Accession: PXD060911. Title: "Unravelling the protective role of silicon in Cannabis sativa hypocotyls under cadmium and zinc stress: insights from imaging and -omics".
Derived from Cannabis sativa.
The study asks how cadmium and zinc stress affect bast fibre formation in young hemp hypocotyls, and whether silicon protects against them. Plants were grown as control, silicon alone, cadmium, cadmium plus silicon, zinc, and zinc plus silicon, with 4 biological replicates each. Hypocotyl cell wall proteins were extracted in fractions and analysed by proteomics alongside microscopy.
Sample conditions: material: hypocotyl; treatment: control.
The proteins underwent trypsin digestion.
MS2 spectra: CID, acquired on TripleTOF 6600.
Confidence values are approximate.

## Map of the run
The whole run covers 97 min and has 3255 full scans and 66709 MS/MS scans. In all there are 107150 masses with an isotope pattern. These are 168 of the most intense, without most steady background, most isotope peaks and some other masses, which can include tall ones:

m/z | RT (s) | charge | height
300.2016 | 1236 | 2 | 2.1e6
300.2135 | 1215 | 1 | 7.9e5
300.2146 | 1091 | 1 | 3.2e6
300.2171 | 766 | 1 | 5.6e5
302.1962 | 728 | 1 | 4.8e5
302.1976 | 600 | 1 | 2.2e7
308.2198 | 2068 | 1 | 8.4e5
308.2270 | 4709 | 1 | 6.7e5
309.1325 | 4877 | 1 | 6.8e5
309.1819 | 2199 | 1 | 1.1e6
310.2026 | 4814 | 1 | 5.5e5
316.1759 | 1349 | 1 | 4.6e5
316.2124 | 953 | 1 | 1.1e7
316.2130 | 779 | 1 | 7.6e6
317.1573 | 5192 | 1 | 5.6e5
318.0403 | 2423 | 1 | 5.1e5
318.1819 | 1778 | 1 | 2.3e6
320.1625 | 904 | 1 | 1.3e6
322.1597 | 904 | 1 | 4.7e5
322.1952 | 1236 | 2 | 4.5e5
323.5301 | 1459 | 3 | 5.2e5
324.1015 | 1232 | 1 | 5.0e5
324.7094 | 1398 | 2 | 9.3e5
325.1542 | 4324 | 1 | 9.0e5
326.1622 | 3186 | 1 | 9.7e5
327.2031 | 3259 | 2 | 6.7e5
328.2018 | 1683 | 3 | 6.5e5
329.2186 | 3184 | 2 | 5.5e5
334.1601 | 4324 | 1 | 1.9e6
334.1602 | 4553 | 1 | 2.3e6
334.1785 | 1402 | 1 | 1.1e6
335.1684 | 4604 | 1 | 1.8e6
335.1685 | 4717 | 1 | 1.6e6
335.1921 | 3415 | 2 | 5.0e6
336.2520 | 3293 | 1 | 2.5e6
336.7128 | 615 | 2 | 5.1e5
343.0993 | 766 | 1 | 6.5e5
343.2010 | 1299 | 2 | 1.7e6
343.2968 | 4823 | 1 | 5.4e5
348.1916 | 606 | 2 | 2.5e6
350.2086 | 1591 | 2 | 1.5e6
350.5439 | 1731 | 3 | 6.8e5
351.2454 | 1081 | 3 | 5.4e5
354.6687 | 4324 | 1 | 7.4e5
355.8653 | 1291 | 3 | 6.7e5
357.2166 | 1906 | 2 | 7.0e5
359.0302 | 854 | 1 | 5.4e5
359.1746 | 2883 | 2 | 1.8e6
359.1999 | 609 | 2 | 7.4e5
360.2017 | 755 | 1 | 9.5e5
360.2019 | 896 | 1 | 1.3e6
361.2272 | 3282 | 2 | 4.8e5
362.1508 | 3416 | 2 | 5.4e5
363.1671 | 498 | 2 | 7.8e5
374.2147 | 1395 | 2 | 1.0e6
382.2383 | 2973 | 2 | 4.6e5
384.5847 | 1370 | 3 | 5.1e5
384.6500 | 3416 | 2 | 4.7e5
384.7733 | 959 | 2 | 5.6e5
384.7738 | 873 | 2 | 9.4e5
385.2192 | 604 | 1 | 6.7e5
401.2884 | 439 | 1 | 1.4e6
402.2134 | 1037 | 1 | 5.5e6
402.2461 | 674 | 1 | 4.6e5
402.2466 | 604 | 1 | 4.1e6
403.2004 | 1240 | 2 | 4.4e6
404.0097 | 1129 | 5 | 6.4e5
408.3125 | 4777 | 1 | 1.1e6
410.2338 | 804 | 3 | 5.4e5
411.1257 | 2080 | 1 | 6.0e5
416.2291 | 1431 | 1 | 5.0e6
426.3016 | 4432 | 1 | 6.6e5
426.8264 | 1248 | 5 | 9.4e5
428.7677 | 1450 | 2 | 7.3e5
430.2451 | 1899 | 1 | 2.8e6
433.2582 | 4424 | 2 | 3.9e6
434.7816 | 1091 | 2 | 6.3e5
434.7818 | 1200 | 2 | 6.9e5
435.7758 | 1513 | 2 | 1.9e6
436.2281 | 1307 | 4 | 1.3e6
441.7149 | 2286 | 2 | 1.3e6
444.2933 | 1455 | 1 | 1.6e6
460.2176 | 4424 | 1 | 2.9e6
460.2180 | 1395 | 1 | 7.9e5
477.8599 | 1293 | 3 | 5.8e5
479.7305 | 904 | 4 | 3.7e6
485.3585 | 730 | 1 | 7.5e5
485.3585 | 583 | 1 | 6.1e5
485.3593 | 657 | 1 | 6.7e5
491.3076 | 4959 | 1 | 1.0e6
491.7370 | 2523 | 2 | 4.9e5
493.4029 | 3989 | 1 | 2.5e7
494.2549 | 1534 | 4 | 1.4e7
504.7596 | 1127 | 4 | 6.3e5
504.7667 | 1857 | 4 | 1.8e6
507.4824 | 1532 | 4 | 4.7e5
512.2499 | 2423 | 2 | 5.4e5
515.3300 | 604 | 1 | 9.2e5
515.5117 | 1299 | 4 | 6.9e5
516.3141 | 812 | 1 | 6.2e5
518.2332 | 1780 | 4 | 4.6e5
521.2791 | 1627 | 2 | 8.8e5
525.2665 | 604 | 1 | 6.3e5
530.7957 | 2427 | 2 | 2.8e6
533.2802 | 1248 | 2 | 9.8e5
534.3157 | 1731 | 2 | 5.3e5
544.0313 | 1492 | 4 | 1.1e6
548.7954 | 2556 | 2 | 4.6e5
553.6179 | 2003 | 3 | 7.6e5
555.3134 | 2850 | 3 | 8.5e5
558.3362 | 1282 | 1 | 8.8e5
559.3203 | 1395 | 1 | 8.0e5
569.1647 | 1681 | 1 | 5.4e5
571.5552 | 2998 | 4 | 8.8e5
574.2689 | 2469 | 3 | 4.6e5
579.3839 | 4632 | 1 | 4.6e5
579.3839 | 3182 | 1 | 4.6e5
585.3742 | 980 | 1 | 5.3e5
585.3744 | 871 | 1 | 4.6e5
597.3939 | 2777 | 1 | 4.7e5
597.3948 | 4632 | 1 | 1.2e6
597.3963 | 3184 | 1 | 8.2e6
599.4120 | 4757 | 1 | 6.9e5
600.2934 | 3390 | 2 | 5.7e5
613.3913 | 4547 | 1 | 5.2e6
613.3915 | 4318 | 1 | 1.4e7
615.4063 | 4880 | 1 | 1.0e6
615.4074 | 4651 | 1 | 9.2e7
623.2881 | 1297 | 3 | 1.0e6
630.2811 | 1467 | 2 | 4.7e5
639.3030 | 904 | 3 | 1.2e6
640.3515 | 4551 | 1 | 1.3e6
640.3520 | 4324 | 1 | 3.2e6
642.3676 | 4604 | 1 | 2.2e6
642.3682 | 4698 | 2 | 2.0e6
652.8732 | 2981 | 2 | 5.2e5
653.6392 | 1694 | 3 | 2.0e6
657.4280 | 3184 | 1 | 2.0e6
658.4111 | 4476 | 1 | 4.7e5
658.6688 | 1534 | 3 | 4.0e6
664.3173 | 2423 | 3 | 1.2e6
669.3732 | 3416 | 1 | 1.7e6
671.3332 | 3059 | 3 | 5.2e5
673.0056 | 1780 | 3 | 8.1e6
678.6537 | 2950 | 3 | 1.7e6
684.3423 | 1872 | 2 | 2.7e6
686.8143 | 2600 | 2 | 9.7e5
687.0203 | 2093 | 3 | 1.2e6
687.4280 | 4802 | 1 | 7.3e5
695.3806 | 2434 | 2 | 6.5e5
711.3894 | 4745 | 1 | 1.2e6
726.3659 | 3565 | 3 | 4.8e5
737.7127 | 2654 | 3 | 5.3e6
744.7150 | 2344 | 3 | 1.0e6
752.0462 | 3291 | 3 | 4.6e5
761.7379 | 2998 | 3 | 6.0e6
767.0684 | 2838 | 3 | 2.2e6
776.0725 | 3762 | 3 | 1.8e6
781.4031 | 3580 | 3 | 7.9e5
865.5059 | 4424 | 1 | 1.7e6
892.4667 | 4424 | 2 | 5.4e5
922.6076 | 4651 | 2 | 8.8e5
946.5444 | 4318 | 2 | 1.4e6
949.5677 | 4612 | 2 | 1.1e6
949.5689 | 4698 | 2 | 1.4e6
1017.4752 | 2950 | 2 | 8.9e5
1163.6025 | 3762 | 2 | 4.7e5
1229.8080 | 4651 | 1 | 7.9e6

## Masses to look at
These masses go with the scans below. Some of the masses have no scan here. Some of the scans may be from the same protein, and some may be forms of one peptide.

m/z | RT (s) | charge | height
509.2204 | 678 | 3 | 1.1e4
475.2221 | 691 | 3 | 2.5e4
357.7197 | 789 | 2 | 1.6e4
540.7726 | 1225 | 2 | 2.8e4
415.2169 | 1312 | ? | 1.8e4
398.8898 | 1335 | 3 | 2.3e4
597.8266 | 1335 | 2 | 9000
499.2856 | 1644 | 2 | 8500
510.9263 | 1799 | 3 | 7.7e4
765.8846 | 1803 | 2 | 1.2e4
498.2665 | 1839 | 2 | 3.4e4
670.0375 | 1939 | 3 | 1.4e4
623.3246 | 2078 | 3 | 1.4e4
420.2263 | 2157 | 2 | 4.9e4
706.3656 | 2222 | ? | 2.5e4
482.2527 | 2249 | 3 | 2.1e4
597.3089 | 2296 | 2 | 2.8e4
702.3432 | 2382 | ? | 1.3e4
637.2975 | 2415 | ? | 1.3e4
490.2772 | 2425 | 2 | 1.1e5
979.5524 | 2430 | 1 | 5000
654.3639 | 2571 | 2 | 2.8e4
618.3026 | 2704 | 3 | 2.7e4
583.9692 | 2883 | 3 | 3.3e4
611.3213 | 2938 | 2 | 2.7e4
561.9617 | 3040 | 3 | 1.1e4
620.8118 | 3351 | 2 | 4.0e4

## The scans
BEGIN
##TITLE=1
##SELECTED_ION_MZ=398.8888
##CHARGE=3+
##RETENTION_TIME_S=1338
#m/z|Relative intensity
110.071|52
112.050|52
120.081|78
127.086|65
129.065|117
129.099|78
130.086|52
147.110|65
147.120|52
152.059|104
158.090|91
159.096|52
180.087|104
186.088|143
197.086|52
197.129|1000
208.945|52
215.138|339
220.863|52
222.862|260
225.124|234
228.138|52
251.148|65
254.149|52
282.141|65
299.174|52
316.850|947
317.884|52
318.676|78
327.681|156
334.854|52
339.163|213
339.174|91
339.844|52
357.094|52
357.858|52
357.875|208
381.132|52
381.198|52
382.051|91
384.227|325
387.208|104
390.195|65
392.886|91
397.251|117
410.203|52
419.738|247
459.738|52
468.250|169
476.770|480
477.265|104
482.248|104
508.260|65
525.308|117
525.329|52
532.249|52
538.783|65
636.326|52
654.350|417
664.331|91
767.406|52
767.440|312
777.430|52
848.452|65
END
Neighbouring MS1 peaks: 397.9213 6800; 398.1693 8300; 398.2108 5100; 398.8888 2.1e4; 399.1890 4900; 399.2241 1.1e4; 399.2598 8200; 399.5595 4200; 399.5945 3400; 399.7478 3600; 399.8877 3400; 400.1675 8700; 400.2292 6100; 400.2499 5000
Explained peaks:
| m/z | ion |
|---|---|
| 147.110 | y1 +K |
| 397.251 | y3 +HI |
| 525.308 | y4 +Q |
| 654.350 | y5 +E |
| 327.681 | y5^2+ |
| 767.440 | y6 +L |
| 384.227 | y6^2+ |
| 419.738 | y7^2+ +A |
| 476.770 | y8^2+ +N |
| 130.086 | y1-NH3 |
| 318.676 | y5-H2O^2+ |
| 468.250 | y8-NH3^2+ |
| 225.124 | b2-H2O |
| 339.163 | b3-H2O |
| 410.203 | b4-H2O |
| 215.138 | a2 |
| 392.886 | precursor-H2O^3+ |
| 110.071 | immonium H |
Call: EINALEQHIK
Conf.: firm, 99%

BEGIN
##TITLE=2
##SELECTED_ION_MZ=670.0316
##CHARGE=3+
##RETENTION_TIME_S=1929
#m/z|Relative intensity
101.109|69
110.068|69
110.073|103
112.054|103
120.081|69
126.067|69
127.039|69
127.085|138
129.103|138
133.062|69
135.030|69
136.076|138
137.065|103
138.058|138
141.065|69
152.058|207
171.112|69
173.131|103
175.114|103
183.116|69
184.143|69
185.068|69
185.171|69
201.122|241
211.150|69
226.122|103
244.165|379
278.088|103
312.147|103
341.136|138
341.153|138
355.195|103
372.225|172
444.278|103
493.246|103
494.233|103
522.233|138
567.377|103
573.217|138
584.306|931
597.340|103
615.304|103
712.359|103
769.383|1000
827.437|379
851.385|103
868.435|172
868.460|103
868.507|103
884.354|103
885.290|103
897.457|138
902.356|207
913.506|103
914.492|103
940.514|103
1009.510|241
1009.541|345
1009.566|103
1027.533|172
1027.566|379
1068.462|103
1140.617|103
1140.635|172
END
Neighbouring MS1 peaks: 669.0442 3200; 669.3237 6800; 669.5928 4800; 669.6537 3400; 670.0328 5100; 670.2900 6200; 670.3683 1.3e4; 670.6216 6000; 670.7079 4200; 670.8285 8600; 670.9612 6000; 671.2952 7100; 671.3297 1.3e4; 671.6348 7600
Explained peaks:
| m/z | ion |
|---|---|
| 244.165 | y2 +PK |
| 372.225 | y3 +Q |
| 584.306 | y5 +PD |
| 712.359 | y6 +Q |
| 769.383 | y7 +G |
| 868.460 | y8 +V |
| 597.340 | b5 |
| 827.437 | b7 +TE |
| 940.514 | b8 +L |
| 1027.566 | b9 +S |
| 1140.635 | b10 +L |
| 129.103 | y1-H2O |
| 355.195 | y3-NH3 |
| 1009.541 | b9-H2O |
| 201.122 | internal VT |
Call: INNRVTELSLVGQPDQPK
Conf.: firm, 99%

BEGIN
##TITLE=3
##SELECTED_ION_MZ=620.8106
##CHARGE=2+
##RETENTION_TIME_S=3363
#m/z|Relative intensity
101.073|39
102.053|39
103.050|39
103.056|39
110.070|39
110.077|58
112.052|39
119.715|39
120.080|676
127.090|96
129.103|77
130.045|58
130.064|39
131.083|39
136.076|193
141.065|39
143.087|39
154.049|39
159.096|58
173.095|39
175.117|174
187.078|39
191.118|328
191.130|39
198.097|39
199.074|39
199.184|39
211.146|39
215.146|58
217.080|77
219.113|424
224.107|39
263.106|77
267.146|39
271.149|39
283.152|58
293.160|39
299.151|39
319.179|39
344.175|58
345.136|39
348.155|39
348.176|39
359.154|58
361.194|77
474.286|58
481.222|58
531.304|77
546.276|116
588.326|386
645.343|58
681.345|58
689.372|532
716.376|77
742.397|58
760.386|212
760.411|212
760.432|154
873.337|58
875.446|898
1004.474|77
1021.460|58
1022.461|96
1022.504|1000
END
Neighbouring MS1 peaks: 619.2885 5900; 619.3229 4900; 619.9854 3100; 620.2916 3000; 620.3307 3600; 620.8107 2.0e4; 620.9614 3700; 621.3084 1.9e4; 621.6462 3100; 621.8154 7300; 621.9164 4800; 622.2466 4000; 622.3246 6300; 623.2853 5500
Explained peaks:
| m/z | ion |
|---|---|
| 175.117 | y1 +R |
| 361.194 | y2 +W |
| 474.286 | y3 +L |
| 531.304 | y4 +G |
| 588.326 | y5 +G |
| 689.372 | y6 +T |
| 760.411 | y7 +A |
| 875.446 | y8 +D |
| 1022.504 | y9 +F |
| 219.113 | b2 +AF |
| 344.175 | y2-NH3 |
| 742.397 | y7-H2O |
| 348.176 | b3-H2O |
| 191.118 | a2 |
| 120.080 | immonium F |
Call: AFFDATGGLWR
Conf.: firm, 99%

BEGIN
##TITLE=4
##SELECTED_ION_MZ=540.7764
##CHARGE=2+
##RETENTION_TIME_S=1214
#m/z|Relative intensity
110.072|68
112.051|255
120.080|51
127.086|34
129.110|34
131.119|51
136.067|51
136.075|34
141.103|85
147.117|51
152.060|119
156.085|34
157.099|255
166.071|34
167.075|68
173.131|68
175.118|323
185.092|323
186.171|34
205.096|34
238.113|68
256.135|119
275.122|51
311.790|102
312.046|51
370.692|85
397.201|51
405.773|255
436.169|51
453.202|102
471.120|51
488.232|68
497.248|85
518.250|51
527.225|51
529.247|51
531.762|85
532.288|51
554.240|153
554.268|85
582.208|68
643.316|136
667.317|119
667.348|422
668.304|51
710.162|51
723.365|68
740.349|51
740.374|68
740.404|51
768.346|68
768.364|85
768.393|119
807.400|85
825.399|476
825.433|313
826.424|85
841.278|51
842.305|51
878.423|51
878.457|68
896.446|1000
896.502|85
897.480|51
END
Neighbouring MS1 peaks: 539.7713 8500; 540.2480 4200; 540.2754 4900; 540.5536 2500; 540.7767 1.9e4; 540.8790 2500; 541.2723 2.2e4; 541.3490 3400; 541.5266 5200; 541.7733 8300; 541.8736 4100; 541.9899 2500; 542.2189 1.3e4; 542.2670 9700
Explained peaks:
| m/z | ion |
|---|---|
| 175.118 | y1 +R |
| 453.202 | y3 +YD |
| 667.348 | y5 +LT |
| 768.393 | y6 +T |
| 825.399 | y7 +G |
| 896.446 | y8 +A |
| 497.248 | y9^2+ +P |
| 185.092 | b2 +SP |
| 807.400 | y7-H2O |
| 878.423 | y8-H2O |
| 157.099 | a2 |
| 531.762 | precursor-H2O^2+ |
| 136.075 | immonium Y |
Call: SPAGTLTYDR
Conf.: firm, 99%

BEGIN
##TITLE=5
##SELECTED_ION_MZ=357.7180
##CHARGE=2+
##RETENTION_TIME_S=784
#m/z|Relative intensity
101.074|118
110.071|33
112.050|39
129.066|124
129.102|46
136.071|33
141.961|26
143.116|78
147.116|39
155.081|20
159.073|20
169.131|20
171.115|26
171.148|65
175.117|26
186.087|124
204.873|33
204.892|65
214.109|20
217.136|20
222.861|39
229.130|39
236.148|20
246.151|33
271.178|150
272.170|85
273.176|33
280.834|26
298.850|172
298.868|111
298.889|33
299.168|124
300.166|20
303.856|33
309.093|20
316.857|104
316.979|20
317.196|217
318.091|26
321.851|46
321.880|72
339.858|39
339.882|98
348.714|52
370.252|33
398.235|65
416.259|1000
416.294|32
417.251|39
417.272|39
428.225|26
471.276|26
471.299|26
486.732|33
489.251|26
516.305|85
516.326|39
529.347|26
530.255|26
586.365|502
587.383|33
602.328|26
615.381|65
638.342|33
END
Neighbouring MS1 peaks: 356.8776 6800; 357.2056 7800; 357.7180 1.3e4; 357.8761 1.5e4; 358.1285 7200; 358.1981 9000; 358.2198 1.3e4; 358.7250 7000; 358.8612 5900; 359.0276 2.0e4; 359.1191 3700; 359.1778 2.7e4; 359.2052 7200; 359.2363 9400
Explained peaks:
| m/z | ion |
|---|---|
| 175.117 | y1 +R |
| 317.196 | y3 +AA |
| 416.259 | y4 +V |
| 529.347 | y5 +I |
| 586.365 | y6 +G |
| 129.066 | b2 +GA |
| 186.087 | b3 +G |
| 299.168 | b4 +I |
| 398.235 | b5 +V |
| 229.130 | y2-NH3 |
| 300.166 | y3-NH3 |
| 348.714 | precursor-H2O^2+ |
Call: GAGIVAAR
Conf.: fair, 70%

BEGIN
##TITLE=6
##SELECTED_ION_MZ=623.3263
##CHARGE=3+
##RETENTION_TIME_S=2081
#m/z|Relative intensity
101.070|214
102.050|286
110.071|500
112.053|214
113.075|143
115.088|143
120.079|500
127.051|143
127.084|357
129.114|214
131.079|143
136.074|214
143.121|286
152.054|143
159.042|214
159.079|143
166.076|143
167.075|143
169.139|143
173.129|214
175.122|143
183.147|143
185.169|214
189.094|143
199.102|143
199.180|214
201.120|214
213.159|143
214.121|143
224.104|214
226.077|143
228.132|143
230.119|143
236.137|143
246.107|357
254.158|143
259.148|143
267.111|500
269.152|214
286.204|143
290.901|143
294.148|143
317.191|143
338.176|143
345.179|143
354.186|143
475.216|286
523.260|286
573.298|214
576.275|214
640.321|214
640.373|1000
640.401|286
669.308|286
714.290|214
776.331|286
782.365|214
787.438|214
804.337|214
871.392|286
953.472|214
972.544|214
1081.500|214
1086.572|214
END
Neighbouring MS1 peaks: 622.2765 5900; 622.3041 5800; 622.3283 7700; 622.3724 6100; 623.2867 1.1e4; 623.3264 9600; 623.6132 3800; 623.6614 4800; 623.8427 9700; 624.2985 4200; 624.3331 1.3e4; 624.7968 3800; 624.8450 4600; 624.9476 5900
Explained peaks:
| m/z | ion |
|---|---|
| 175.122 | y1 +R |
| 640.373 | y6 |
| 787.438 | y7 +F |
| 972.544 | y9 +GQ |
| 1086.572 | y10 +N |
| 267.111 | b2 +EH |
| 669.308 | b6 |
| 953.472 | b9 +ING |
| 1081.500 | b10 +Q |
| 782.365 | b15-NH3^2+ |
| 338.176 | a3 |
| 101.070 | immonium Q |
| 110.071 | immonium H |
| 120.079 | immonium F |
| 129.114 | immonium R |
Call: EHVVM(ox)GINGQFPGPTIR
Conf.: good, 90%

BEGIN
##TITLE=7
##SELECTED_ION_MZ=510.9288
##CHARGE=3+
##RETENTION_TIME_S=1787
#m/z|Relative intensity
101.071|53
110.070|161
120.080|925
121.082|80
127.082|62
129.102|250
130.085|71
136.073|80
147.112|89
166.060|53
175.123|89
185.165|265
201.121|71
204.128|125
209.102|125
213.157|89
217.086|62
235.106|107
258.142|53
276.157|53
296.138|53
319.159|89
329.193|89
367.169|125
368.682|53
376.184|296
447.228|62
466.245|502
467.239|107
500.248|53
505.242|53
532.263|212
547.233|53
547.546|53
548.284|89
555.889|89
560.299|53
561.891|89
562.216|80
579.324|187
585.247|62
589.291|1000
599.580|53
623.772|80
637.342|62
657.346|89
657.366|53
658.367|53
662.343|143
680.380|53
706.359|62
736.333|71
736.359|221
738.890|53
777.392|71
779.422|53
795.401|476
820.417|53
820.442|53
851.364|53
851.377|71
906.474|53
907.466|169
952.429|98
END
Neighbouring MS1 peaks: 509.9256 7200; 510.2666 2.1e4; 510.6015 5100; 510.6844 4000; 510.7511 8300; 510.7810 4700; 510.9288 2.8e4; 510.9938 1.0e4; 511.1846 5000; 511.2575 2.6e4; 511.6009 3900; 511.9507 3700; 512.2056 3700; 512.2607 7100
Explained peaks:
| m/z | ion |
|---|---|
| 147.112 | y1 +K |
| 319.159 | y3 +DG |
| 376.184 | y4 +G |
| 532.263 | y6 +GV |
| 589.291 | y7 +G |
| 736.359 | y8 +F |
| 368.682 | y8^2+ |
| 851.377 | y9 +D |
| 952.429 | y10 +T |
| 209.102 | b2 +AH |
| 296.138 | b3 +S |
| 367.169 | b4 +A |
| 466.245 | b5 +V |
| 579.324 | b6 +L |
| 680.380 | b7 +T |
| 795.401 | b8 +D |
| 500.248 | b10^2+ +FG |
| 129.102 | y1-H2O |
| 130.085 | y1-NH3 |
| 777.392 | b8-H2O |
| 505.242 | precursor-NH3^3+ |
| 185.165 | internal VL-CO |
| 213.157 | internal VL |
| 258.142 | internal SAV |
| 110.070 | immonium H |
| 120.080 | immonium F |
Call: AHSAVLTDFGGVGDGK
Conf.: firm, 99%

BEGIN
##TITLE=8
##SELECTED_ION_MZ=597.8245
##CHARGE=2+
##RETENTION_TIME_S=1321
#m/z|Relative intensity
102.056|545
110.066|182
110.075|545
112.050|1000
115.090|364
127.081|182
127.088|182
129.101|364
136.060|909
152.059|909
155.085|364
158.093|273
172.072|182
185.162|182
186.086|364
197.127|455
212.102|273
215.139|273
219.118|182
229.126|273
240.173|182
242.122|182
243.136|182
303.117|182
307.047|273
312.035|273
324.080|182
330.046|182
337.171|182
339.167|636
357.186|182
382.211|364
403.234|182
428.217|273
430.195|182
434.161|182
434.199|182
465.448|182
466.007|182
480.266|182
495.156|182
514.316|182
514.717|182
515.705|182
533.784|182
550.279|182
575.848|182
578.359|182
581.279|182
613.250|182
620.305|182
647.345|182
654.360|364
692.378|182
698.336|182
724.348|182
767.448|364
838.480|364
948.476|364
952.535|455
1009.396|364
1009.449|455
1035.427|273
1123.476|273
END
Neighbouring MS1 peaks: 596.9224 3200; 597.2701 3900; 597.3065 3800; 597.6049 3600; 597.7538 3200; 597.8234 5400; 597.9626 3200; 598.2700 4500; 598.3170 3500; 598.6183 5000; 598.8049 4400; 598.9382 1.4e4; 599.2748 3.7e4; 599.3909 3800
Explained peaks:
| m/z | ion |
|---|---|
| 654.360 | y5 |
| 767.448 | y6 +L |
| 838.480 | y7 +A |
| 952.535 | y8 +N |
| 243.136 | b2 +EI |
| 428.217 | b4 +NA |
| 339.167 | b3-H2O |
| 102.056 | a1 |
| 215.139 | a2 |
| 110.075 | immonium H |
Call: EINALEQHIK
Conf.: good, 90%

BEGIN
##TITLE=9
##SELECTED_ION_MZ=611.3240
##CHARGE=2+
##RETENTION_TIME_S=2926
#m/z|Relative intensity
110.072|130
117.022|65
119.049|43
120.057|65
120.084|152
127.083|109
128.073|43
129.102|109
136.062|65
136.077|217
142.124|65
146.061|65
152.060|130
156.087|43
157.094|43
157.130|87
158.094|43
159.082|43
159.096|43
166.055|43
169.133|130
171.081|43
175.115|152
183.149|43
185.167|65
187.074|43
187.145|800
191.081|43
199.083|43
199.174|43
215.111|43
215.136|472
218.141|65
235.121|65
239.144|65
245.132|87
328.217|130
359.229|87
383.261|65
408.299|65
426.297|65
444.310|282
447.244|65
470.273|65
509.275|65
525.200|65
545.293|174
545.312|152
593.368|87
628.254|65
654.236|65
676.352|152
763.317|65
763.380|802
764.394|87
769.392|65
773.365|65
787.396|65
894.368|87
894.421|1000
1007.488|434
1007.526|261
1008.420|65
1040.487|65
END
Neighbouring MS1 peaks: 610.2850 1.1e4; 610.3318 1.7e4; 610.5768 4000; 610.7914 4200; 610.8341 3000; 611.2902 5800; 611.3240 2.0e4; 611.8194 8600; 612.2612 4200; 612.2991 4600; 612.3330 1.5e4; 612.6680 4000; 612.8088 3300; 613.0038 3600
Explained peaks:
| m/z | ion |
|---|---|
| 545.312 | y5 |
| 676.352 | y6 +M |
| 763.380 | y7 +S |
| 894.421 | y8 +M |
| 1007.488 | y9 +L |
| 215.136 | b2 +TL |
| 328.217 | b3 +L |
| 158.094 | y1-NH3 |
| 470.273 | y4-H2O |
| 187.145 | a2 |
| 245.132 | internal LM |
Call: TLLMSMGEALR
Conf.: firm, 99%

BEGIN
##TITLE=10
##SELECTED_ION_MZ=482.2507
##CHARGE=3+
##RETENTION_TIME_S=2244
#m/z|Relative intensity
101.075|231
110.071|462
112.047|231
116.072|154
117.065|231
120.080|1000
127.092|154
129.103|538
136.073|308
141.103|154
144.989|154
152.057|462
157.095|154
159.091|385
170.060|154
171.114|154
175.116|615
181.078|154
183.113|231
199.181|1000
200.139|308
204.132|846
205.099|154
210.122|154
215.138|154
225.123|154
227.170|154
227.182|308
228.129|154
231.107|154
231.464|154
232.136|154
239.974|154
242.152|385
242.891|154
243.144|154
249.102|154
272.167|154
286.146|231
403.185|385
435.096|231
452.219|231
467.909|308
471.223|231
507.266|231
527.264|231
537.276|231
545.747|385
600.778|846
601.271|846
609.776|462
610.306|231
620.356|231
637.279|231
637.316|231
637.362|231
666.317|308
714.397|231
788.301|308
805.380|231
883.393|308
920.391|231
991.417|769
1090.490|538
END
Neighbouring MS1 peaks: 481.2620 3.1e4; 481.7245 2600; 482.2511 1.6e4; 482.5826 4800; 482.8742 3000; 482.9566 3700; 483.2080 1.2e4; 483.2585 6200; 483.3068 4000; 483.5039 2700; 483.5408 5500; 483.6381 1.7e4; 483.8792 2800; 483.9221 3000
Explained peaks:
| m/z | ion |
|---|---|
| 204.132 | y2 +GK |
| 403.185 | y7^2+ |
| 920.391 | y8 +D |
| 991.417 | y9 +A |
| 1090.490 | y10 +V |
| 545.747 | y10^2+ |
| 609.776 | y11^2+ +Q |
| 666.317 | y12^2+ +L |
| 227.170 | b2 +IL |
| 129.103 | y1-H2O |
| 600.778 | y11-H2O^2+ |
| 601.271 | y11-NH3^2+ |
| 199.181 | a2 |
| 110.071 | immonium H |
| 120.080 | immonium F |
Call: ILQVADMHFADGK
Conf.: firm, 99%

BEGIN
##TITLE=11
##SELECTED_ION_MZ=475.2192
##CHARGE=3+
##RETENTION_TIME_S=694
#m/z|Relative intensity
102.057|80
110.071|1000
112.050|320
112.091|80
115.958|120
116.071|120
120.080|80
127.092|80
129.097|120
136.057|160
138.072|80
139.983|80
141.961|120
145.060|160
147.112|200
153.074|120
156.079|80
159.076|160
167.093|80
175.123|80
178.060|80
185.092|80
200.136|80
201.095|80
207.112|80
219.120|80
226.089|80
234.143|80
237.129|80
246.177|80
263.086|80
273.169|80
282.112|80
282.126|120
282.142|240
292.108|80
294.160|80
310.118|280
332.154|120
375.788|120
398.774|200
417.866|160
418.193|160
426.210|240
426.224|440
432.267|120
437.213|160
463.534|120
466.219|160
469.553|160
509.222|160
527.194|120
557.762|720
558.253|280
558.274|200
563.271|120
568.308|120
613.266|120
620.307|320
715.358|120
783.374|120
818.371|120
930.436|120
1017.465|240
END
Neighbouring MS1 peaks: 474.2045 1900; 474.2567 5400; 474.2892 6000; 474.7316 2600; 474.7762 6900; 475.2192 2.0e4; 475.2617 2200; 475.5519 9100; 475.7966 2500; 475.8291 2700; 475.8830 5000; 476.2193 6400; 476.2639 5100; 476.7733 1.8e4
Explained peaks:
| m/z | ion |
|---|---|
| 426.224 | y4 |
| 563.271 | y5 +H |
| 282.142 | y5^2+ |
| 620.307 | y6 +G |
| 783.374 | y7 +Y |
| 930.436 | y8 +F |
| 1017.465 | y9 +S |
| 557.762 | y10^2+ +P |
| 417.866 | y11^3+ +H |
| 310.118 | b3 +DGH |
| 292.108 | b3-H2O |
| 145.060 | a2 |
| 110.071 | immonium H |
| 120.080 | immonium F |
Call: DGHPSFYGHGGHR
Conf.: firm, 99%

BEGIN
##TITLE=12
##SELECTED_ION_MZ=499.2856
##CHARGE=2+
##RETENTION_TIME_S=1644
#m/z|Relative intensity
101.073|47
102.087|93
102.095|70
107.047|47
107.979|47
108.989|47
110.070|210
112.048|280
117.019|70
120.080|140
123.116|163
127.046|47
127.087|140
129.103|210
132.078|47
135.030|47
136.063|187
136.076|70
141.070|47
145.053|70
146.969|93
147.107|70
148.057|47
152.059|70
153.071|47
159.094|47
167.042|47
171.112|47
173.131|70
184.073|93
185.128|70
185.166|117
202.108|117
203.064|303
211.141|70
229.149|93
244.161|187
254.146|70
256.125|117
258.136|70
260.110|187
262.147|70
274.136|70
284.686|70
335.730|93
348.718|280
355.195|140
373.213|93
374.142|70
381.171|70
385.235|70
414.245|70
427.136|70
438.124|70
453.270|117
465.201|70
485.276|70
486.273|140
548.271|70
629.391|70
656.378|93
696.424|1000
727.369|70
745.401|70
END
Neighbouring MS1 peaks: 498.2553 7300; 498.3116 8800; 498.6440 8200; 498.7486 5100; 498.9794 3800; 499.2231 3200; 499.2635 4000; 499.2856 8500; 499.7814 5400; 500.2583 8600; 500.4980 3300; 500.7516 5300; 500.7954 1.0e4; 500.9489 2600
Explained peaks:
| m/z | ion |
|---|---|
| 244.161 | y2 +PK |
| 373.213 | y3 +E |
| 696.424 | y6 +PII |
| 348.718 | y6^2+ |
| 203.064 | b2 +SD |
| 129.103 | y1-H2O |
| 355.195 | y3-H2O |
| 381.171 | b4-H2O |
| 274.136 | a3 |
| 453.270 | internal PIIE |
Call: SDVPIIEPK
Conf.: good, 90%

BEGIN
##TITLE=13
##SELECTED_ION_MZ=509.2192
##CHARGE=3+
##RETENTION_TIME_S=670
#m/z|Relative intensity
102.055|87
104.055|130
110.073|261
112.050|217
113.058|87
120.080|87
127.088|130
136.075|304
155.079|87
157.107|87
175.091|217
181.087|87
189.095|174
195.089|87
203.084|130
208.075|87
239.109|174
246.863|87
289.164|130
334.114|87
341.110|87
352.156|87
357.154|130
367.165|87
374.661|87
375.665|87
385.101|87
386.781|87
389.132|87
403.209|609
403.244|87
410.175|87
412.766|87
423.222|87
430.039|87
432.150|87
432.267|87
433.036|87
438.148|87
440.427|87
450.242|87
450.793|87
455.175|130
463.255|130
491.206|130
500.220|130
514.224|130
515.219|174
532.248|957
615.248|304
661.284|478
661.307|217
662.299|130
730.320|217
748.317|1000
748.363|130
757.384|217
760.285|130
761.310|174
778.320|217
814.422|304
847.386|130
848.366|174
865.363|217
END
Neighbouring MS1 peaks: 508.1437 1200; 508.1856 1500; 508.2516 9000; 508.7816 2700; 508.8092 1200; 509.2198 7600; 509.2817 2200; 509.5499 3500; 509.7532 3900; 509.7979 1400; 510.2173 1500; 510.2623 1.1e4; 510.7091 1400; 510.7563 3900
Explained peaks:
| m/z | ion |
|---|---|
| 289.164 | y2 +NR |
| 403.209 | y3 +N |
| 532.248 | y4 +E |
| 661.284 | y5 +E |
| 748.317 | y6 +S |
| 374.661 | y6^2+ |
| 203.084 | b2 +AM |
| 615.248 | b6 |
| 778.320 | b7 +Y |
| 865.363 | b8 +S |
| 157.107 | y1-H2O |
| 515.219 | y4-NH3 |
| 730.320 | y6-H2O |
| 491.206 | y8-NH3^2+ |
| 175.091 | a2 |
| 102.055 | immonium E |
| 104.055 | immonium M |
| 110.073 | immonium H |
| 136.075 | immonium Y |
Call: AMTHSSYSEENNR
Conf.: good, 95%

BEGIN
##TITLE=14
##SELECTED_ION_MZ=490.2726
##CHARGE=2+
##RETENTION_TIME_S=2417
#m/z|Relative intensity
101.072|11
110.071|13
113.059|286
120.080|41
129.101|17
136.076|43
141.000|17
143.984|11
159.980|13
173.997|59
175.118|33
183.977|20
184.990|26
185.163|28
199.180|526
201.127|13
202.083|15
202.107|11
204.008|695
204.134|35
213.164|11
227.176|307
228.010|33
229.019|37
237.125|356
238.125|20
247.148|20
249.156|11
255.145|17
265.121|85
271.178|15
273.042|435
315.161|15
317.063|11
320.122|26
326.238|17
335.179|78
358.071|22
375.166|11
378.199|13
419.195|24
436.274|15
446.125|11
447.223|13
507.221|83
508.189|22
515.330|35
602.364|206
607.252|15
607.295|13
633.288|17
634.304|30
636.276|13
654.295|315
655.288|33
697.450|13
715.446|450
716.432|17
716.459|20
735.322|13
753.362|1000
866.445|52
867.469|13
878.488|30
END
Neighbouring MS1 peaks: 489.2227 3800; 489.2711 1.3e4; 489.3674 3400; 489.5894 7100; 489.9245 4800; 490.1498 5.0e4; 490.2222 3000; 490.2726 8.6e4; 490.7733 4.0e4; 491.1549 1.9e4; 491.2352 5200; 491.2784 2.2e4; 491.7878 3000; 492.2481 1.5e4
Explained peaks:
| m/z | ion |
|---|---|
| 204.134 | y2 +GK |
| 335.179 | y3 +M |
| 507.221 | y5 +GD |
| 654.295 | y6 +F |
| 753.362 | y7 +V |
| 866.445 | y8 +I |
| 227.176 | b2 +II |
| 326.238 | b3 +V |
| 129.101 | y1-H2O |
| 636.276 | y6-H2O |
| 199.180 | a2 |
| 320.122 | internal FGD |
| 419.195 | internal VFGD |
| 120.080 | immonium F |
Call: IIVFGDMGK
Conf.: firm, 98%

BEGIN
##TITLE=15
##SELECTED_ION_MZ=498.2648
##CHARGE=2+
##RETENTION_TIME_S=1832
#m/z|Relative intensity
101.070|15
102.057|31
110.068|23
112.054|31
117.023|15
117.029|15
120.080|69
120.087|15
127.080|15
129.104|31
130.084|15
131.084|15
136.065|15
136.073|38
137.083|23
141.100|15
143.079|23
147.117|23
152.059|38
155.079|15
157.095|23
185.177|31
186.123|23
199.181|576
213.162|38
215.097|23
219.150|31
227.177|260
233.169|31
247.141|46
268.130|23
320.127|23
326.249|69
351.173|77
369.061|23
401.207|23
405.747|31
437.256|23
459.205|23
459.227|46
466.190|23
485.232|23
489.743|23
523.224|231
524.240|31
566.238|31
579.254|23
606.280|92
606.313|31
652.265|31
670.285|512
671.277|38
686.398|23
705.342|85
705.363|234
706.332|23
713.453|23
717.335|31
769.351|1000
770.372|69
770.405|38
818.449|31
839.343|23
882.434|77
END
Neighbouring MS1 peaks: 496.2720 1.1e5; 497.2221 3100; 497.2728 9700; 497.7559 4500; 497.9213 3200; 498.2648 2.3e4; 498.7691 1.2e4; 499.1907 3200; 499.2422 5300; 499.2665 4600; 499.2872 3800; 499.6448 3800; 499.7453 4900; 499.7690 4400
Compared with scan 14, the neutral mass is about 15.98 Da heavier. Shared peaks include that scan's b2. Shifted by that mass: scan 14's y3 to 351.173, y6 to 670.285, y7 to 769.351, y8 to 882.434.
Explained peaks:
| m/z | ion |
|---|---|
| 351.173 | y3 +M(ox)GK |
| 466.190 | y4 +D |
| 523.224 | y5 +G |
| 670.285 | y6 +F |
| 769.351 | y7 +V |
| 882.434 | y8 +I |
| 227.177 | b2 +II |
| 326.249 | b3 +V |
| 129.104 | y1-H2O |
| 130.084 | y1-NH3 |
| 186.123 | y2-H2O |
| 652.265 | y6-H2O |
| 199.181 | a2 |
| 489.743 | precursor-NH3^2+ |
| 213.162 | internal IV |
| 320.127 | internal FGD |
| 120.080 | immonium F |
Call: IIVFGDM(ox)GK
Conf.: firm, 99%

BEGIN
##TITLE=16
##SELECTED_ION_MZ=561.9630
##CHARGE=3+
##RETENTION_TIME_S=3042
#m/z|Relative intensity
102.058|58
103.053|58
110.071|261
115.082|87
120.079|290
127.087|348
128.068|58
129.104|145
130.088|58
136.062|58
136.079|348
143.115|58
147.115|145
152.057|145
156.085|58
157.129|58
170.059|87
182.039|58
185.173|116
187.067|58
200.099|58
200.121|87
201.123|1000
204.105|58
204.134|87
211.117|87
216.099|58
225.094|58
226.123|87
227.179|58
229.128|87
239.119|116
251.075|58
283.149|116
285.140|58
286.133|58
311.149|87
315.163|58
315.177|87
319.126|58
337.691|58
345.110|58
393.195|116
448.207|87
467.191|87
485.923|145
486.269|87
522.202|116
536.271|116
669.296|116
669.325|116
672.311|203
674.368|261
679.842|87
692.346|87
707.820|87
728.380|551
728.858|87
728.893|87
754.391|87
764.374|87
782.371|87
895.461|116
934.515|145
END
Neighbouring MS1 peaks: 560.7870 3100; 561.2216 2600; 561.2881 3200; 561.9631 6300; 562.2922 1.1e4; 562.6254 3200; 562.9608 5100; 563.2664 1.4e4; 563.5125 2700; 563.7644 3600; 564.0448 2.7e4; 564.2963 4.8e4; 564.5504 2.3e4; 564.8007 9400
Explained peaks:
| m/z | ion |
|---|---|
| 147.115 | y1 +K |
| 204.134 | y2 +G |
| 448.207 | y4 +DE |
| 674.368 | y6 +LL |
| 337.691 | y6^2+ |
| 934.515 | y8 +FL |
| 679.842 | y12^2+ |
| 728.380 | y13^2+ +P |
| 485.923 | y13^3+ |
| 311.149 | b6^2+ |
| 129.104 | y1-H2O |
| 130.088 | y1-NH3 |
| 315.163 | y3-H2O |
| 201.123 | a2 |
| 669.296 | internal PGTHEF |
| 110.071 | immonium H |
| 120.079 | immonium F |
Call: DIPGTHEFLLLDEGK
Conf.: firm, 99%

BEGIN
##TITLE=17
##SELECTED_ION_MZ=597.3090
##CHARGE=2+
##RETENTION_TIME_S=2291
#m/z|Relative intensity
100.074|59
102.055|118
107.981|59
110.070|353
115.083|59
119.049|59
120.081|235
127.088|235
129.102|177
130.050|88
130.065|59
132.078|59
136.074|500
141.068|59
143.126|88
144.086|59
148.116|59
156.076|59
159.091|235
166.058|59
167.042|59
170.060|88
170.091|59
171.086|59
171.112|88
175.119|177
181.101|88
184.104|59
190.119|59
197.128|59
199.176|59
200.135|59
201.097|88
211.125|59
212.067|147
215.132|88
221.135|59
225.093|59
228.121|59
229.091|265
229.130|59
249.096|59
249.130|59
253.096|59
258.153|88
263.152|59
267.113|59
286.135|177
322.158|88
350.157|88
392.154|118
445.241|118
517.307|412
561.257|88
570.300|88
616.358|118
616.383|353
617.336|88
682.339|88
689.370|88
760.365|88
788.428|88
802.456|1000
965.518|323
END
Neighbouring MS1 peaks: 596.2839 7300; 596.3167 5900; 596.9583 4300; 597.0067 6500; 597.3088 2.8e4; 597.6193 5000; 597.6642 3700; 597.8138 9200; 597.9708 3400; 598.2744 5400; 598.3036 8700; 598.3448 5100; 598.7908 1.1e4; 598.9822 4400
Explained peaks:
| m/z | ion |
|---|---|
| 175.119 | y1 +R |
| 517.307 | y5 |
| 616.383 | y6 +V |
| 802.456 | y7 +W |
| 965.518 | y8 +Y |
| 229.091 | b2 +NN |
| 392.154 | b3 +Y |
| 212.067 | b2-NH3 |
| 201.097 | a2 |
| 136.074 | immonium Y |
| 159.091 | immonium W |
Call: NNYWVSVGVR
Conf.: firm, 99%

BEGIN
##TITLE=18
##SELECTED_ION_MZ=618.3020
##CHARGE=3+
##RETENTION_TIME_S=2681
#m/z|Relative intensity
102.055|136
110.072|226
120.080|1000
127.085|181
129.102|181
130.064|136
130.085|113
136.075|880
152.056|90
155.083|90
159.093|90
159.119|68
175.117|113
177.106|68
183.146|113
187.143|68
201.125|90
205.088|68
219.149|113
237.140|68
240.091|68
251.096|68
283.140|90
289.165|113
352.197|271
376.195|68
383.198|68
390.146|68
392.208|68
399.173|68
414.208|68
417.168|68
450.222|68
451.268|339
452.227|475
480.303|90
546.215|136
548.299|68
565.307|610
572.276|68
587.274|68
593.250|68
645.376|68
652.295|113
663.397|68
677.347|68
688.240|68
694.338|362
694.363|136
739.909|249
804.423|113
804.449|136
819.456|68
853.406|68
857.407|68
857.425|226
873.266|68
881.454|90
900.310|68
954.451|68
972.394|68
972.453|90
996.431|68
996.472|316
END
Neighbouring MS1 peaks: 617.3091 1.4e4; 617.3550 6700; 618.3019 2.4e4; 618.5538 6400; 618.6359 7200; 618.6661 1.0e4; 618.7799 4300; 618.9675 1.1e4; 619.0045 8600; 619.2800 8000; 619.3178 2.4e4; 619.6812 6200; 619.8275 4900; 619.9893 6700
Explained peaks:
| m/z | ion |
|---|---|
| 175.117 | y1 +R |
| 289.165 | y2 +N |
| 452.227 | y3 +Y |
| 565.307 | y4 +L |
| 694.363 | y5 +E |
| 857.407 | y6 +Y |
| 972.453 | y7 +D |
| 352.197 | b3 +TIH |
| 451.268 | b4 +V |
| 881.454 | b8 |
| 996.472 | b9 +D |
| 187.143 | a2 |
| 102.055 | immonium E |
| 110.072 | immonium H |
| 120.080 | immonium F |
| 136.075 | immonium Y |
Call: TIHVPEGFDYELYNR
Conf.: firm, 98%

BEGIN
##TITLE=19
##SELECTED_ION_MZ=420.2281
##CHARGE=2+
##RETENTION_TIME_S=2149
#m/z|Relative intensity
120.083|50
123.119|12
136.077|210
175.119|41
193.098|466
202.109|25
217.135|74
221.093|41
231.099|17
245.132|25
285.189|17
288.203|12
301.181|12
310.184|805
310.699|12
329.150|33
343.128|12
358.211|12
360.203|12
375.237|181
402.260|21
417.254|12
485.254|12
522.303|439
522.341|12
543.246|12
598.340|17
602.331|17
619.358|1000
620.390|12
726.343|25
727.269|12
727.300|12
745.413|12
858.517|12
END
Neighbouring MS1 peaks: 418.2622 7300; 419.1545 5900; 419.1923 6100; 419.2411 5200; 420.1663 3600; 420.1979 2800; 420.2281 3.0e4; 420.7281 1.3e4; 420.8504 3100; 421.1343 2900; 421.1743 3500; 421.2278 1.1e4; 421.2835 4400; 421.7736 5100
Explained peaks:
| m/z | ion |
|---|---|
| 175.119 | y1 +R |
| 288.203 | y2 +L |
| 375.237 | y3 +S |
| 522.303 | y4 +F |
| 619.358 | y5 +P |
| 310.184 | y5^2+ |
| 221.093 | b2 +GY |
| 358.211 | y3-NH3 |
| 602.331 | y5-NH3 |
| 301.181 | y5-H2O^2+ |
| 193.098 | a2 |
| 120.083 | immonium F |
| 136.077 | immonium Y |
Call: GYPFSLR
Conf.: good, 90%

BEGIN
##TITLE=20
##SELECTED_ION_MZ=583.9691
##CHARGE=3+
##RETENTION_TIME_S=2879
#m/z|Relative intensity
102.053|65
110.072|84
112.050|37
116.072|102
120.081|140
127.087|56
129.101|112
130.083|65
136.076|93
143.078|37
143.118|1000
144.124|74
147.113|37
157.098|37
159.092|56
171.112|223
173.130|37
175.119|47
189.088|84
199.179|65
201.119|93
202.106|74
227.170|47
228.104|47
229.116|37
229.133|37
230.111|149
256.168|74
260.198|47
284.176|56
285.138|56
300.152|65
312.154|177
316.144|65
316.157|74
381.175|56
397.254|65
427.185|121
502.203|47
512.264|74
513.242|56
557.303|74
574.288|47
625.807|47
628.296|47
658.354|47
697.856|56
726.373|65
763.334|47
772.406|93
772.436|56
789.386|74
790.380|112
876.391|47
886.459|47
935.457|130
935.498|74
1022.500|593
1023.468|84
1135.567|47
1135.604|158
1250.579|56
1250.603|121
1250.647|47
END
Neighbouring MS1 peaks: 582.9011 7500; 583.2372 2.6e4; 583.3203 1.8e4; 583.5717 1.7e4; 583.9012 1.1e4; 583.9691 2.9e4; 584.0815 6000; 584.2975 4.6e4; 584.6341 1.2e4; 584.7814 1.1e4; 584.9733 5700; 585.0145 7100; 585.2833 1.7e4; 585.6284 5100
Explained peaks:
| m/z | ion |
|---|---|
| 147.113 | y1 +K |
| 260.198 | y2 +L |
| 397.254 | y3 +H |
| 658.354 | y5 +NF |
| 772.406 | y6 +N |
| 935.457 | y7 +Y |
| 1022.500 | y8 +S |
| 1135.604 | y9 +L |
| 1250.603 | y10 +D |
| 625.807 | y10^2+ |
| 790.380 | y13^2+ +ESL |
| 171.112 | b2 +GI |
| 300.152 | b3 +E |
| 129.101 | y1-H2O |
| 143.118 | a2 |
| 229.116 | internal LD |
| 102.053 | immonium E |
| 110.072 | immonium H |
| 120.081 | immonium F |
| 136.076 | immonium Y |
Call: GIESLDLSYNNFHLK
Conf.: firm, 99%

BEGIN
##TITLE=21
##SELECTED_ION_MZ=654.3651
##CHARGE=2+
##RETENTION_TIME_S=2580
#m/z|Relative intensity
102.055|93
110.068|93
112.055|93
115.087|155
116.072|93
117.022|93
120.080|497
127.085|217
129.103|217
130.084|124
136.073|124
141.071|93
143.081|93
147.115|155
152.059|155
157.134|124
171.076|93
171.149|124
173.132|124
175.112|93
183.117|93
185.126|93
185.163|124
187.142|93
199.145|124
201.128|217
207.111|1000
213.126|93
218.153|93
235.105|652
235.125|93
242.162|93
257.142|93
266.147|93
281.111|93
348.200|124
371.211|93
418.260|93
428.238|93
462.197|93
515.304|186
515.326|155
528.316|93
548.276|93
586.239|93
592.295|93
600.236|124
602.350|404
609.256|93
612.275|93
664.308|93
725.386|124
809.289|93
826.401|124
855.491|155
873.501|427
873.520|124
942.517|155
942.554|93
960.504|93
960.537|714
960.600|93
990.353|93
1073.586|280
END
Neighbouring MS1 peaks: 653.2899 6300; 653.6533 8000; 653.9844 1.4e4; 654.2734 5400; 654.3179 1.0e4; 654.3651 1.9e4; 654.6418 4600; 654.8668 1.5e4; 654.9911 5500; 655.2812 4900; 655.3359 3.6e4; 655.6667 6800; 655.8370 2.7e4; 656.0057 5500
Explained peaks:
| m/z | ion |
|---|---|
| 147.115 | y1 +K |
| 218.153 | y2 +A |
| 418.260 | y4 +SL |
| 515.326 | y5 +P |
| 602.350 | y6 +S |
| 873.501 | y9 +GTI |
| 960.537 | y10 +S |
| 235.105 | b2 +SF |
| 129.103 | y1-H2O |
| 855.491 | y9-H2O |
| 942.517 | y10-H2O |
| 528.316 | y11-H2O^2+ |
| 207.111 | a2 |
| 120.080 | immonium F |
Call: SFLSGTISPSLAK
Conf.: firm, 99%

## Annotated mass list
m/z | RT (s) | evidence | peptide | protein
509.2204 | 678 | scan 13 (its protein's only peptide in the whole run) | AMTHSSYSEENNR | RNase III domain-containing protein (A0AB40E7C1) (rests on one peptide)
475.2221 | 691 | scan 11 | DGHPSFYGHGGHR | Trichome birefringence-like N-terminal domain-containing protein (A0A7J6G0L6)
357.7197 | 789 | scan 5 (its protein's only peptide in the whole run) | GAGIVAAR (uncertain) | Small ribosomal subunit protein uS5 (A0A803QAQ6), if the peptide is right (rests on one peptide)
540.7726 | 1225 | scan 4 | SPAGTLTYDR | Purple acid phosphatase (A0A7J6HK93)
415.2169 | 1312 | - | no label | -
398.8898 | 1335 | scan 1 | EINALEQHIK | a variant or close relative of UDP-arabinopyranose mutase (A0A7J6HQZ0)
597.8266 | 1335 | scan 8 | EINALEQHIK | a variant or close relative of UDP-arabinopyranose mutase (A0A7J6HQZ0)
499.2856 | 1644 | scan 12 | SDVPIIEPK | NAD(P)H dehydrogenase (quinone) (A0AB40E843)
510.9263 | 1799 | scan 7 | AHSAVLTDFGGVGDGK | a variant or close relative of Mechanosensitive ion channel MscS domain-containing protein (A0A7J6HC50)
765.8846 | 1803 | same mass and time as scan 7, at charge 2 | AHSAVLTDFGGVGDGK | a variant or close relative of Mechanosensitive ion channel MscS domain-containing protein (A0A7J6HC50)
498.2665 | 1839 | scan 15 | IIVFGDM(ox)GK | Purple acid phosphatase (A0A7J6HK93)
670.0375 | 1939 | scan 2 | INNRVTELSLVGQPDQPK | Leucine-rich repeat-containing N-terminal plant-type domain-containing protein (A0A7J6DNR7)
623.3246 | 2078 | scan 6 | EHVVM(ox)GINGQFPGPTIR | L-ascorbate oxidase (A0A7J6EME0)
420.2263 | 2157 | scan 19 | GYPFSLR | UDP-arabinopyranose mutase (A0A7J6HQZ0)
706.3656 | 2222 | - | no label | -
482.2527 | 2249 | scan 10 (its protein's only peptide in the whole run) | ILQVADMHFADGK | Calcineurin-like phosphoesterase domain-containing protein (A0A7J6F987) (rests on one peptide)
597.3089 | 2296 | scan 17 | NNYWVSVGVR | L-ascorbate oxidase (A0A7J6EME0)
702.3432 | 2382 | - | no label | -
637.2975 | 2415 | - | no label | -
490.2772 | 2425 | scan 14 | IIVFGDMGK | Purple acid phosphatase (A0A7J6HK93)
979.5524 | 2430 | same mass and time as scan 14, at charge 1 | IIVFGDMGK | Purple acid phosphatase (A0A7J6HK93)
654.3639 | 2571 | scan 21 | SFLSGTISPSLAK | Leucine-rich repeat-containing N-terminal plant-type domain-containing protein (A0A7J6DNR7)
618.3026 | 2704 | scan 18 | TIHVPEGFDYELYNR | UDP-arabinopyranose mutase (A0A7J6HQZ0)
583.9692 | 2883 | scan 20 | GIESLDLSYNNFHLK | Leucine-rich repeat-containing N-terminal plant-type domain-containing protein (A0A7J6DNR7)
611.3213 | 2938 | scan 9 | TLLMSMGEALR | Sedoheptulose-1,7-bisphosphatase, chloroplastic (A0A7J6DMI2)
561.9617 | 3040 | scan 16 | DIPGTHEFLLLDEGK | Sedoheptulose-1,7-bisphosphatase, chloroplastic (A0A7J6DMI2)
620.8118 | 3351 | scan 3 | AFFDATGGLWR | NAD(P)H dehydrogenase (quinone) (A0AB40E843)

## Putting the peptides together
- Scans 1, 8, 18 and 19: 3 peptides of UDP-arabinopyranose mutase (G4B88_027416, A0A7J6HQZ0) or of its close relatives.
- Scans 2, 20 and 21: 3 peptides of Leucine-rich repeat-containing N-terminal plant-type domain-containing protein (G4B88_026661, A0A7J6DNR7). These scans cover residues 1773-1803 and 2022-2036 of its 2181 residues.
- Scans 3 and 12: 2 peptides of NAD(P)H dehydrogenase (quinone) (LOC115707421, A0AB40E843). These scans cover residues 58-66 and 91-101 of its 203 residues.
- Scans 4, 14 and 15: 2 peptides of Purple acid phosphatase (G4B88_017978, A0A7J6HK93). These scans cover residues 229-238 and 307-315 of its 1270 residues.
- Scans 6 and 17: 2 peptides of L-ascorbate oxidase (G4B88_020313, A0A7J6EME0). These scans cover residues 55-71 and 309-318 of its 1169 residues.
- Scans 9 and 16: 2 peptides of Sedoheptulose-1,7-bisphosphatase, chloroplastic (G4B88_004180, A0A7J6DMI2). These scans cover residues 930-940 and 1066-1080 of its 1229 residues.